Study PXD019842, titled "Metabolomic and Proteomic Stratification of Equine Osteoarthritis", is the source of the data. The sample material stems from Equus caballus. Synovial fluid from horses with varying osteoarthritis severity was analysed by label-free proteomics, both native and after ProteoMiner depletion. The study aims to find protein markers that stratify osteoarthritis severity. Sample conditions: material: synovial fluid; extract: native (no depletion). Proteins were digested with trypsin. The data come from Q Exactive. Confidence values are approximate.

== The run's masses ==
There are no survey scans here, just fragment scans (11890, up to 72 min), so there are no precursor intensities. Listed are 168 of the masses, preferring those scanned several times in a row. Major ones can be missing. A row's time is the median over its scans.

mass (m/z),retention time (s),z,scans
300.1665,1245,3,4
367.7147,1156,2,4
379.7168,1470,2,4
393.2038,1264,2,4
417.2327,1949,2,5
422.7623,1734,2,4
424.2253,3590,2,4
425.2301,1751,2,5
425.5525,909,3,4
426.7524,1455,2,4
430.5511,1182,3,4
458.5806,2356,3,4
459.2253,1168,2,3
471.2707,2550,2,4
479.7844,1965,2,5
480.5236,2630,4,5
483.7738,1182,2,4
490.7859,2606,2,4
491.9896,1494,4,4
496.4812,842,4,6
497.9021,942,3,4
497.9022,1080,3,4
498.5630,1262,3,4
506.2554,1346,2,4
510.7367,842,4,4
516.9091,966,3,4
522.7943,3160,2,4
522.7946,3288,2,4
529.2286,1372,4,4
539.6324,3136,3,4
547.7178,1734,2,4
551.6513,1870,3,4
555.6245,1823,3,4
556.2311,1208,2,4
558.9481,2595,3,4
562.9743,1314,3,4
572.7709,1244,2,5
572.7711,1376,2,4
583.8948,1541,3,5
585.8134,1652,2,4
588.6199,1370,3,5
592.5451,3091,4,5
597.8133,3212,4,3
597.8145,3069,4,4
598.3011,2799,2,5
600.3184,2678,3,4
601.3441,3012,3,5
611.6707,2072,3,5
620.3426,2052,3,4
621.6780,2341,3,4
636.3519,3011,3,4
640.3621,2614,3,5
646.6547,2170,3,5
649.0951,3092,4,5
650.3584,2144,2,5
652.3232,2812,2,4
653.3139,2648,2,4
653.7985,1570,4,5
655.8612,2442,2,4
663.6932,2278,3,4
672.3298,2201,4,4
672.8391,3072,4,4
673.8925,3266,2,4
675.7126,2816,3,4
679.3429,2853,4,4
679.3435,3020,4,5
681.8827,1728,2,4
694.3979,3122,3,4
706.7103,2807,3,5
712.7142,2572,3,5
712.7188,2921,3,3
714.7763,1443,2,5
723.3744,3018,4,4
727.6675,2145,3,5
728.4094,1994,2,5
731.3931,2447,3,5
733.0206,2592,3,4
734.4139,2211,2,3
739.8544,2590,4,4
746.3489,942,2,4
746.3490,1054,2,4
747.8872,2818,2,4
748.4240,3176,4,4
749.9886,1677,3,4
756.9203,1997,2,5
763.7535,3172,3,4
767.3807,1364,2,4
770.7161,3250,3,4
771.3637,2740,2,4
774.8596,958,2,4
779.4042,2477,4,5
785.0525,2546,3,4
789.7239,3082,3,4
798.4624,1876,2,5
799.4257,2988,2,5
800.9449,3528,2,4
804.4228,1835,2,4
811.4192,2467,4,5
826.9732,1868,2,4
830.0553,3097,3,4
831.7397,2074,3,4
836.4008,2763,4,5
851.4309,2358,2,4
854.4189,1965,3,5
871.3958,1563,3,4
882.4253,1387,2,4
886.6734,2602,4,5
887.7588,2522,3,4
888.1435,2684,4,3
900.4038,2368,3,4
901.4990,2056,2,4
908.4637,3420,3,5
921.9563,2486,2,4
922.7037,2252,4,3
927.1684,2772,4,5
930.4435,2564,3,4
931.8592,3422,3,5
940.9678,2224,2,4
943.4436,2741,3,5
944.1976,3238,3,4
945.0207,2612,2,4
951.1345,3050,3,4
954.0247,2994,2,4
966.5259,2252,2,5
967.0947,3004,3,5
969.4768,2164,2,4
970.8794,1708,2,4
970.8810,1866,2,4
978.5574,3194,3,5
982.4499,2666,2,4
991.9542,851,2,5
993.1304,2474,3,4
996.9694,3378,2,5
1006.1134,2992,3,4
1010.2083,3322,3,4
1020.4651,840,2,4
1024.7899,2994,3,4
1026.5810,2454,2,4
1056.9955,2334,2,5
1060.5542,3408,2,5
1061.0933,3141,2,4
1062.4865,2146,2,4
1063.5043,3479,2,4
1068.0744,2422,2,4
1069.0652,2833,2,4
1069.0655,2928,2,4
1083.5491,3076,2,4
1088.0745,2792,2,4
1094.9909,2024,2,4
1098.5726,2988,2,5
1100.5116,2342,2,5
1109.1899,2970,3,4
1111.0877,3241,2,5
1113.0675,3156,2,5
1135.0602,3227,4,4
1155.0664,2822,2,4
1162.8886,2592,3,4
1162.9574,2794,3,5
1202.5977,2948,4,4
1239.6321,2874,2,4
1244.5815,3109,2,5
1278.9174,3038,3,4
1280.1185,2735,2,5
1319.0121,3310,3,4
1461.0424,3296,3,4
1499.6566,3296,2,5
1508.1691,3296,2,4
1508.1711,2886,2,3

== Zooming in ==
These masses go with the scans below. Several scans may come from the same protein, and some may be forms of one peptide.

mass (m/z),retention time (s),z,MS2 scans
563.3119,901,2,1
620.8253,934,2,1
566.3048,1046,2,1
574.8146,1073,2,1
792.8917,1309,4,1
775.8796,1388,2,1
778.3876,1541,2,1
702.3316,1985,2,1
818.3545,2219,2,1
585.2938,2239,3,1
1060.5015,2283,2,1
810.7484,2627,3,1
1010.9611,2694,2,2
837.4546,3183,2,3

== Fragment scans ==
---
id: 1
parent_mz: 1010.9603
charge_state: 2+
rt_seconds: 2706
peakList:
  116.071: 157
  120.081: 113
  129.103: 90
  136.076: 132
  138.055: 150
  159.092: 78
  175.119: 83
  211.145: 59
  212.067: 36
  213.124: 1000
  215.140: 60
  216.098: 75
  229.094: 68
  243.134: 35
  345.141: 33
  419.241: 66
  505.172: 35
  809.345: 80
Assignment: [Carbamidomethyl]-SAEC[Carbamidomethyl]PGPAQEDNPWVLPP
Confidence: very low
What each peak is: 116.071 y1 | 159.092 imm W | 211.145 int LP | 213.124 y2 | 216.098 b2 | 345.141 b3 | 505.172 b4

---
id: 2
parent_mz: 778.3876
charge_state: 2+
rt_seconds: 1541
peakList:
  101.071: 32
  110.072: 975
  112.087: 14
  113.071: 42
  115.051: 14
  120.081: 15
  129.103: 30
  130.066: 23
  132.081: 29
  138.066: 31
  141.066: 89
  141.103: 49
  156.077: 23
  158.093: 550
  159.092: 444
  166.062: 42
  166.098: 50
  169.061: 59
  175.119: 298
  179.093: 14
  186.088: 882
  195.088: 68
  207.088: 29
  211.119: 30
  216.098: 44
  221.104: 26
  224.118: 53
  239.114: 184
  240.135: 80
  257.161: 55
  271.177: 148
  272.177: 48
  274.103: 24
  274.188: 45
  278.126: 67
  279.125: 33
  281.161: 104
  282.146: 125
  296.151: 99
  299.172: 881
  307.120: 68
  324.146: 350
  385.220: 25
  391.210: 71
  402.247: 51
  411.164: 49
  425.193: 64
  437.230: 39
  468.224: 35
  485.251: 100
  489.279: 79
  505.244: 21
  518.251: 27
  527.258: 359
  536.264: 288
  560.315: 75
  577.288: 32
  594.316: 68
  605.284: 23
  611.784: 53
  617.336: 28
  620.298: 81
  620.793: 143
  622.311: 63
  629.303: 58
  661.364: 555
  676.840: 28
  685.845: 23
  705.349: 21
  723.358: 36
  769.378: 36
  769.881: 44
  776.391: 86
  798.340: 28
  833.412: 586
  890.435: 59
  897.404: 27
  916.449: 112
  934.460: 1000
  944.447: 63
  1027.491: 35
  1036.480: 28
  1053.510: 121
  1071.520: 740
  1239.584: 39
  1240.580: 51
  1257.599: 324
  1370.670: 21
Assignment: NALWHTGDTASQVR
Confidence: high
What each peak is: 101.071 imm Q | 110.072 imm H | 112.087 imm R-NH3 | 158.093 a2 | 159.092 imm W | 169.061 b2-NH3 | 175.119 y1 | 186.088 b2 | 211.119 int HT-CO | 216.098 int SQ | 221.104 int HT-H2O | 239.114 int HT | 257.161 y2-NH3 | 271.177 a3 | 274.103 int TGD | 274.188 y2 | 281.161 b3-H2O | 282.146 b3-NH3 | 296.151 int WH-CO | 299.172 b3 | 324.146 int WH | 385.220 y3-NH3 | 402.247 y3 | 411.164 int HTGD | 425.193 int WHT | 437.230 int LWH | 468.224 b4-NH3 | 485.251 b4 | 489.279 y4 | 527.258 y10-H2O(2+) | 536.264 y10(2+) | 560.315 y5 | 594.316 a5 | 605.284 b5-NH3 | 620.298 y11-H2O(2+) | 620.793 y11-NH3(2+) | 622.311 b5 | 629.303 y11(2+) | 661.364 y6 | 676.840 y12-H2O(2+) | 685.845 y12(2+) | 705.349 b6-H2O | 723.358 b6 | 769.378 precursor-H2O(2+) | 769.881 precursor-H2O(2+) M+1 | 776.391 y7 | 833.412 y8 | 916.449 y9-H2O | 934.460 y9 | 1053.510 y10-H2O | 1071.520 y10 | 1239.584 y11-H2O | 1240.580 y11-NH3 | 1257.599 y11

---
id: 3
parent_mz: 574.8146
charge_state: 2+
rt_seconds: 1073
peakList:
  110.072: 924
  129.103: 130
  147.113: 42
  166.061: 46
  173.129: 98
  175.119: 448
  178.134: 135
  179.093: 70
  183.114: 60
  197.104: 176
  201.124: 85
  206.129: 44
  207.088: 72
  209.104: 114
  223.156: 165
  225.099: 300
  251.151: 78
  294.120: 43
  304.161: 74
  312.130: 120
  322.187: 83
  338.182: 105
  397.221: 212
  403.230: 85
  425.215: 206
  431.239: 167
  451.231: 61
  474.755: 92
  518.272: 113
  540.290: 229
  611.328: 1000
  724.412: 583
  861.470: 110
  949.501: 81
Assignment: LSSHIAHVER
Confidence: high
What each peak is: 110.072 imm H | 173.129 a2 | 175.119 y1 | 183.114 b2-H2O | 197.104 int SH-CO | 201.124 b2 | 207.088 int SH-H2O | 209.104 int AH | 223.156 int HI-CO | 225.099 int SH | 251.151 int HI | 294.120 int SSH-H2O | 304.161 y2 | 312.130 int SSH | 322.187 int HIA | 338.182 int SHI | 397.221 a4 | 403.230 y3 | 425.215 b4 | 431.239 y7(2+) | 474.755 y8(2+) | 518.272 y9(2+) | 540.290 y4 | 611.328 y5 | 724.412 y6 | 861.470 y7

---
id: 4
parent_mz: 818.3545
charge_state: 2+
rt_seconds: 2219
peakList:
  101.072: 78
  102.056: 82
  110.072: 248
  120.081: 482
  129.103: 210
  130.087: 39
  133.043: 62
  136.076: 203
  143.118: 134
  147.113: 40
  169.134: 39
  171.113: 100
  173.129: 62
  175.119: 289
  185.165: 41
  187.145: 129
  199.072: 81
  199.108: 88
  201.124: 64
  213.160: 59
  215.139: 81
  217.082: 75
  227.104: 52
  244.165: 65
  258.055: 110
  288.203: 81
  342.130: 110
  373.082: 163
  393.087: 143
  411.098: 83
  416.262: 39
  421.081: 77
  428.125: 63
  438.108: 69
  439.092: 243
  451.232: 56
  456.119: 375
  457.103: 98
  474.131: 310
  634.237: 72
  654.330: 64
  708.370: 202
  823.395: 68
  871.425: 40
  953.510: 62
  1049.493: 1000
Assignment: C[Carbamidomethyl]N[Ammonia-loss]DTIPEDYEIQR
Confidence: medium
What each peak is: 101.072 imm Q | 102.056 imm E | 133.043 a1 | 136.076 imm Y | 175.119 y1 | 187.145 int TI-CO | 199.072 int DT-H2O | 199.108 int PE-CO | 215.139 int TI | 217.082 int DT | 227.104 int PE | 258.055 b2 | 342.130 int PED | 373.082 b3 | 416.262 y3 | 456.119 b4-H2O | 457.103 b4-NH3 | 474.131 b4 | 634.237 int PEDYE | 708.370 y5 | 823.395 y6 | 1049.493 y8

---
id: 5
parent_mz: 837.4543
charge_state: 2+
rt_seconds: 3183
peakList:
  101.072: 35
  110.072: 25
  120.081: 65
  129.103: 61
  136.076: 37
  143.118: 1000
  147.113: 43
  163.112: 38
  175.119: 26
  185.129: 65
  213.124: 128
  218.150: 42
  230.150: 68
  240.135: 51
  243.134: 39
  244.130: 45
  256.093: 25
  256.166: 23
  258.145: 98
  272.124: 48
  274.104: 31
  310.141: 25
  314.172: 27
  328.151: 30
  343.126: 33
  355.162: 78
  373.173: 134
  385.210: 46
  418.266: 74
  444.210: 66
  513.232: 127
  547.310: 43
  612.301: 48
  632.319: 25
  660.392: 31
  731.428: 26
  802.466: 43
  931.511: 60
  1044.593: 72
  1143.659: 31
Assignment: [Carbamidomethyl]-LSDASVLEAALESLAK
Confidence: medium
What each peak is: 129.103 y1-H2O | 143.118 a1 | 147.113 y1 | 185.129 int AL | 218.150 y2 | 230.150 a2 | 240.135 b2-H2O | 243.134 int LE | 256.093 int SDA-H2O | 256.166 int AAL | 258.145 b2 | 272.124 int EAA | 274.104 int SDA | 314.172 int LEA | 355.162 b3-H2O | 373.173 b3 | 385.210 int LEAA | 418.266 y4 | 444.210 b4 | 513.232 b5-H2O | 547.310 y5 | 612.301 b6-H2O | 660.392 y6 | 731.428 y7 | 802.466 y8 | 931.511 y9 | 1044.593 y10 | 1143.659 y11

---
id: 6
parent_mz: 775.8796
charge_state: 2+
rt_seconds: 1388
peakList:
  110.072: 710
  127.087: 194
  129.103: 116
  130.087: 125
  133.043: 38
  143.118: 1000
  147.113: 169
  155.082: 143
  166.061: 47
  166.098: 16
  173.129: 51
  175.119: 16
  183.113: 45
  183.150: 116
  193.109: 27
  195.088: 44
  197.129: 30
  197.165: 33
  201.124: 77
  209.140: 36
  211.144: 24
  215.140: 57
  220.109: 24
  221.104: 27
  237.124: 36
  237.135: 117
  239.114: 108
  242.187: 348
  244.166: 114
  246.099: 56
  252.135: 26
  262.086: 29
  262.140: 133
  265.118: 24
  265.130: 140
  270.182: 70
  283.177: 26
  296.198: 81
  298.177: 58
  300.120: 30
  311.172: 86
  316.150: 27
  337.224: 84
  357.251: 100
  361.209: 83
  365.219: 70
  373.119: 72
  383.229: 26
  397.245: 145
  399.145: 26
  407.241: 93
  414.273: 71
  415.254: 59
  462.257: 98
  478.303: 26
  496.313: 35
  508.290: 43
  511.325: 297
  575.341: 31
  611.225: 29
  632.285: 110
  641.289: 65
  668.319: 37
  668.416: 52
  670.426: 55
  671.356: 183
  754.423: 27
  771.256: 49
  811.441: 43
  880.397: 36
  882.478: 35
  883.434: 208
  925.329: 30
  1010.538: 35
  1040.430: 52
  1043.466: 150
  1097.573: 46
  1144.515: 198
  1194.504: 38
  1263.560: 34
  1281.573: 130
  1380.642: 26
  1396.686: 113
Assignment: [Carbamidomethyl]-IVHTC[Carbamidomethyl]PDC[Carbamidomethyl]PGPIK
Confidence: fairly high
What each peak is: 110.072 imm H | 127.087 int PG-CO | 129.103 y1-H2O | 130.087 y1-NH3 | 133.043 imm C(cam) | 143.118 a1 | 147.113 y1 | 155.082 int PG | 183.150 int PI-CO | 209.140 int VH-CO | 211.144 int PI | 221.104 int HT-H2O | 237.135 int VH | 239.114 int HT | 242.187 a2 | 252.135 int PGP | 262.086 int TC[Carbamidomethyl] | 270.182 b2 | 357.251 y3 | 365.219 int PGPI | 373.119 int C[Carbamidomethyl]PD | 397.245 y4-NH3 | 399.145 int HTC[Carbamidomethyl] | 407.241 b3 | 414.273 y4 | 508.290 b4 | 511.325 y5 | 632.285 y11-H2O(2+) | 641.289 y11(2+) | 668.319 b5 | 671.356 y6 | 880.397 b7 | 883.434 y8 | 1040.430 b8 | 1043.466 y9 | 1144.515 y10 | 1194.504 b10 | 1263.560 y11-H2O | 1281.573 y11 | 1380.642 y12

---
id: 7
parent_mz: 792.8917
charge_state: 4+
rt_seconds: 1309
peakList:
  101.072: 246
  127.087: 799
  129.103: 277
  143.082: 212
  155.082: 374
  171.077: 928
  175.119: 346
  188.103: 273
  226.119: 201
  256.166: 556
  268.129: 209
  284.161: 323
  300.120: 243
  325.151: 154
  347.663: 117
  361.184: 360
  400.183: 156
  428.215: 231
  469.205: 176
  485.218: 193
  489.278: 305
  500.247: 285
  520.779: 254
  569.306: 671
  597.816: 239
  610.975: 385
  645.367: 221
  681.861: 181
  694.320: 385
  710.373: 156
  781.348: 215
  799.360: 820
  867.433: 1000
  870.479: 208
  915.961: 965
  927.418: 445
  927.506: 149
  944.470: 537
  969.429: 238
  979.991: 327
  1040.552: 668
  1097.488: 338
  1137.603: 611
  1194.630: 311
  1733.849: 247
Assignment: GAP[Oxidation]GEKGEGGAP[Oxidation]GIAGPP[Oxidation]GGSGPAGPP[Oxidation]GPQGVKGER
Confidence: low
What each peak is: 101.072 a2 | 127.087 int GP-CO | 143.082 int P[Oxidation]G-CO | 155.082 int GP | 171.077 int P[Oxidation]G | 175.119 y1 | 226.119 int PQ | 268.129 int GPP[Oxidation] | 284.161 int P[Oxidation]GI | 300.120 int P[Oxidation]GE | 325.151 int GPP[Oxidation]G | 361.184 y3 | 400.183 b9(2+) | 428.215 int P[Oxidation]GEK | 469.205 int PP[Oxidation]GGSG | 489.278 y4 | 520.779 y10(2+) | 569.306 y11(2+) | 597.816 y12(2+) | 610.975 y20(3+) | 645.367 y6 | 681.861 y14(2+) | 710.373 y15(2+) | 781.348 b9-H2O | 799.360 b9 | 867.433 y19(2+) | 870.479 y8 | 915.961 y20(2+) | 927.418 b11 | 927.506 y9 | 944.470 y21(2+) | 979.991 y22(2+) | 1040.552 y10 | 1097.488 b13 | 1137.603 y11 | 1194.630 y12 | 1733.849 y19

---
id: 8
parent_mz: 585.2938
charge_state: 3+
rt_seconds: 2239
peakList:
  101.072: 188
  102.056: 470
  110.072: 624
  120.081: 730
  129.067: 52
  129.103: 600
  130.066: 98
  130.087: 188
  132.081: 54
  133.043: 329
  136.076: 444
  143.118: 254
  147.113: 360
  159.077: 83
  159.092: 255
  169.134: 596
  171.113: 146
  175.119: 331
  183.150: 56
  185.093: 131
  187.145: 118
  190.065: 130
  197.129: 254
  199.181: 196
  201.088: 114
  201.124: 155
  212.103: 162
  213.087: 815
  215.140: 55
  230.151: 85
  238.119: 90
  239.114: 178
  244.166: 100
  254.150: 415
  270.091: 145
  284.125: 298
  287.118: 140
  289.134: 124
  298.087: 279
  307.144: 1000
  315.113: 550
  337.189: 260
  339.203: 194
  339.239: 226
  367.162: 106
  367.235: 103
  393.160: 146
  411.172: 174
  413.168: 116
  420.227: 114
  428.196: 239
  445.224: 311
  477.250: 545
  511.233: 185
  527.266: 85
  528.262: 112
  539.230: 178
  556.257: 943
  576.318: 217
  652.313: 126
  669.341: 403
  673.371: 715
Assignment: [Carbamidomethyl]-C[Carbamidomethyl]PLQLPDAEPVGIC[Carbamidomethyl]K
Confidence: low
What each peak is: 101.072 imm Q | 102.056 imm E | 129.103 y1-H2O | 130.087 y1-NH3 | 133.043 imm C(cam) | 147.113 y1 | 190.065 a1 | 254.150 int PVG | 284.125 int PDA | 287.118 a2 | 289.134 y2-H2O | 307.144 y2 | 315.113 b2 | 337.189 y6(2+) | 339.203 int PLQ | 367.235 int PVGI | 413.168 int PDAE | 420.227 y3 | 428.196 b3 | 477.250 y4 | 527.266 int PVGIC[Carbamidomethyl] | 528.262 a4 | 539.230 b4-NH3 | 556.257 b4 | 576.318 y5 | 652.313 b5-NH3 | 669.341 b5 | 673.371 y6

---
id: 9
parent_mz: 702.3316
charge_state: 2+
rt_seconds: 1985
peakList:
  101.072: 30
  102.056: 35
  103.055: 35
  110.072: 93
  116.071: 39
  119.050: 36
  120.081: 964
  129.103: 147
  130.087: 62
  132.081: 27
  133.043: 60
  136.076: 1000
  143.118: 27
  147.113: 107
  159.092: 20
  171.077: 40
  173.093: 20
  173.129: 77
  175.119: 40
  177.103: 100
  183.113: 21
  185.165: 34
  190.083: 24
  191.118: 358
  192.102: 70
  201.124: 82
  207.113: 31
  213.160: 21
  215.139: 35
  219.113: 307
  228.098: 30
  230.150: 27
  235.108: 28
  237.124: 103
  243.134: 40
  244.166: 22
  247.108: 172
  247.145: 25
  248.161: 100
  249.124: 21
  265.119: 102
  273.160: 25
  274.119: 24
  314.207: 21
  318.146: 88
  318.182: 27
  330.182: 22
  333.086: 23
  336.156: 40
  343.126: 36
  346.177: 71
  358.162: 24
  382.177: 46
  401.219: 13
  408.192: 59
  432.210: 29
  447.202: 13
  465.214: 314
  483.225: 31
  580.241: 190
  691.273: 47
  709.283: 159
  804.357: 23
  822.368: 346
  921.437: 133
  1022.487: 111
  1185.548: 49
Assignment: FAYTVLEDGC[Carbamidomethyl]TK
Confidence: high
What each peak is: 102.056 imm E | 120.081 imm F | 129.103 y1-H2O | 130.087 y1-NH3 | 133.043 imm C(cam) | 136.076 imm Y | 147.113 y1 | 173.129 int TV-CO | 183.113 int TV-H2O | 185.165 int VL-CO | 191.118 a2 | 201.124 int TV | 207.113 int AY-CO | 213.160 int VL | 215.139 int LE-CO | 219.113 b2 | 230.150 y2-H2O | 235.108 int AY | 237.124 int YT-CO | 243.134 int LE | 247.108 int YT-H2O | 248.161 y2 | 265.119 int YT | 314.207 int TVL | 318.146 int AYT-H2O | 333.086 int DGC[Carbamidomethyl] | 336.156 int AYT | 358.162 int LED | 382.177 b3 | 408.192 y3 | 447.202 y4-H2O | 465.214 y4 | 483.225 b4 | 580.241 y5 | 691.273 y6-H2O | 709.283 y6 | 804.357 y7-H2O | 822.368 y7 | 921.437 y8 | 1022.487 y9 | 1185.548 y10

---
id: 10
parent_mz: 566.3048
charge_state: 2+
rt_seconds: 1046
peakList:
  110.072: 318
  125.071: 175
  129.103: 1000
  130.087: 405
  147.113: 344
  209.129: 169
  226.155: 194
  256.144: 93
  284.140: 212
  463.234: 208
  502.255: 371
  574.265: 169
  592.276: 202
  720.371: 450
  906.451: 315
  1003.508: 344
Assignment: KPWKEC[Carbamidomethyl]GVK
Confidence: high
What each peak is: 129.103 y1-H2O | 130.087 y1-NH3 | 147.113 y1 | 209.129 b2-NH3 | 226.155 b2 | 256.144 int PW-CO | 284.140 int PW | 463.234 y4 | 502.255 y8(2+) | 574.265 y5-H2O | 592.276 y5 | 720.371 y6 | 906.451 y7 | 1003.508 y8

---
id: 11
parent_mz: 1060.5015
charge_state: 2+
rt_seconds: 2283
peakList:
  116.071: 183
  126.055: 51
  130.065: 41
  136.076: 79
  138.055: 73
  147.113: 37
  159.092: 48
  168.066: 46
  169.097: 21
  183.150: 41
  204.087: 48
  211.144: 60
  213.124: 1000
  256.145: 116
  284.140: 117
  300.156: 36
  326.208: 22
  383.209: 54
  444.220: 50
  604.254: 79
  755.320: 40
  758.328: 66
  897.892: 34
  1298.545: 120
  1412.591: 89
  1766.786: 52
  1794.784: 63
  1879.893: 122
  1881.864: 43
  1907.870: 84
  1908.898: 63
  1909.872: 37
Assignment: RSAEC[Carbamidomethyl]PGPAQEDNPWVLPP
Confidence: high
What each peak is: 116.071 y1 | 159.092 imm W | 169.097 int PA | 183.150 int LP-CO | 211.144 int LP | 213.124 y2 | 256.145 int PW-CO | 284.140 int PW | 326.208 y3 | 383.209 int PWV | 444.220 b4 | 604.254 b5 | 755.320 b14(2+) | 758.328 b7 | 897.892 b16(2+) | 1298.545 b12 | 1412.591 b13 | 1766.786 a16 | 1794.784 b16 | 1907.870 b17

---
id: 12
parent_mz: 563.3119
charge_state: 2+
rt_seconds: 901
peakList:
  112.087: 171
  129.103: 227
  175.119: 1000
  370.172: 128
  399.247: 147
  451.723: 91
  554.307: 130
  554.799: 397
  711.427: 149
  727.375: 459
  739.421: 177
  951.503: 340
Assignment: NKRPSGVPDR
Confidence: medium
What each peak is: 112.087 imm R-NH3 | 175.119 y1 | 370.172 y3-NH3 | 399.247 b3 | 554.307 precursor-H2O(2+) | 554.799 precursor-NH3(2+) | 711.427 a7 | 727.375 y7 | 739.421 b7 | 951.503 b9

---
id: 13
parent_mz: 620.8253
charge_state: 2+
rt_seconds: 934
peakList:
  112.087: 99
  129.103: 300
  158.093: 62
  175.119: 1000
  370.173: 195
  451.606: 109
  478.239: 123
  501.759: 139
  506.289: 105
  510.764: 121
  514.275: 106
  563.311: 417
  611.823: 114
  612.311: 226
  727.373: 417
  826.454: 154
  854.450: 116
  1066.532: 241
Assignment: DNKRPSGVPDR
Confidence: high
What each peak is: 112.087 imm R-NH3 | 158.093 y1-NH3 | 175.119 y1 | 370.173 y3-NH3 | 506.289 y9(2+) | 514.275 b4 | 563.311 y10(2+) | 611.823 precursor-H2O(2+) | 612.311 precursor-NH3(2+) | 727.373 y7 | 826.454 a8 | 854.450 b8 | 1066.532 b10

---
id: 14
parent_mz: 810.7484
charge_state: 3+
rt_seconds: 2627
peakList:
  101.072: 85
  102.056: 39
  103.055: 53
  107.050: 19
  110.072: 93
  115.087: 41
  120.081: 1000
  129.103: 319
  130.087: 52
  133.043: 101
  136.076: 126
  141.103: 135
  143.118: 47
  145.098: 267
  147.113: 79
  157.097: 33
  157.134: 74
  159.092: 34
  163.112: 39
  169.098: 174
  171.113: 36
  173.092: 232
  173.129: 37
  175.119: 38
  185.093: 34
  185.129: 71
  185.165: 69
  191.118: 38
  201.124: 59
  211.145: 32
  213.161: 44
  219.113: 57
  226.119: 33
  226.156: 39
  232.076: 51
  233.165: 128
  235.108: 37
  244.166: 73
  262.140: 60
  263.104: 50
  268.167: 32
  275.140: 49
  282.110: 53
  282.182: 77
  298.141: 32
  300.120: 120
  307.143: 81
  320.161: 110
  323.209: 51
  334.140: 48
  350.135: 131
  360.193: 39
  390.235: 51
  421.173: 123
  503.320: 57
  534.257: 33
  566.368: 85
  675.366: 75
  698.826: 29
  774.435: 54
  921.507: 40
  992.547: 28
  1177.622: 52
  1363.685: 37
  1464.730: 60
Assignment: TAFISDFAITADGQAFVGDIKDK
Confidence: high
What each peak is: 101.072 imm Q | 120.081 imm F | 129.103 y1-H2O | 130.087 y1-NH3 | 145.098 a2 | 147.113 y1 | 157.097 int VG | 157.134 int AI-CO | 173.092 b2 | 173.129 int IS-CO | 185.129 int AI | 191.118 int AF-CO | 201.124 int IS | 219.113 int AF | 235.108 int DF-CO | 262.140 y2 | 263.104 int DF | 320.161 b3 | 334.140 int DFA | 350.135 int SDF | 390.235 y3 | 421.173 int SDFA | 503.320 y4 | 675.366 y6 | 774.435 y7 | 921.507 y8 | 992.547 y9 | 1177.622 y11 | 1363.685 y13 | 1464.730 y14

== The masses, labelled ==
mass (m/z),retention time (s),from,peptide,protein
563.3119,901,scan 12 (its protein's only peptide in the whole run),NKRPSGVPDR (uncertain),"IGL, if the peptide is right (rests on one peptide)"
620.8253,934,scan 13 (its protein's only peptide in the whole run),DNKRPSGVPDR,IGL (rests on one peptide)
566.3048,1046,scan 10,KPWKEC[Carbamidomethyl]GVK,FETUB
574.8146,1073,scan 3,LSSHIAHVER,GSN
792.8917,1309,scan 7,GAP[Oxidation]GEKGEGGAP[Oxidation]GIAGPP[Oxidation]GGSGPAGPP[Oxidation]GPQGVKGER (uncertain),"COL3A1, if the peptide is right"
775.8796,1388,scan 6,[Carbamidomethyl]-IVHTC[Carbamidomethyl]PDC[Carbamidomethyl]PGPIK,FETUB
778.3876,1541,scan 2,NALWHTGDTASQVR,COMP
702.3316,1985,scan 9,FAYTVLEDGC[Carbamidomethyl]TK,COL3A1
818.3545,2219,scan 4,C[Carbamidomethyl]N[Ammonia-loss]DTIPEDYEIQR (uncertain),"COMP, if the peptide is right"
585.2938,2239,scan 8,[Carbamidomethyl]-C[Carbamidomethyl]PLQLPDAEPVGIC[Carbamidomethyl]K (uncertain),"FETUB, if the peptide is right"
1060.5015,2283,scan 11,RSAEC[Carbamidomethyl]PGPAQEDNPWVLPP,FETUB
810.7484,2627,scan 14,TAFISDFAITADGQAFVGDIKDK,ITIH1
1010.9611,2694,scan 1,[Carbamidomethyl]-SAEC[Carbamidomethyl]PGPAQEDNPWVLPP (only a guess),"FETUB, if the peptide is right"
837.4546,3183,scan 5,[Carbamidomethyl]-LSDASVLEAALESLAK (uncertain),"FETUB, if the peptide is right"

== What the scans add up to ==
- Scans 6, 10 and 11: 3 peptides of Fetuin B (FETUB, F6RRV1). These scans cover residues 104-112, 151-163 and 353-371 of its 371 residues. Scans 1, 5 and 8 may belong here too.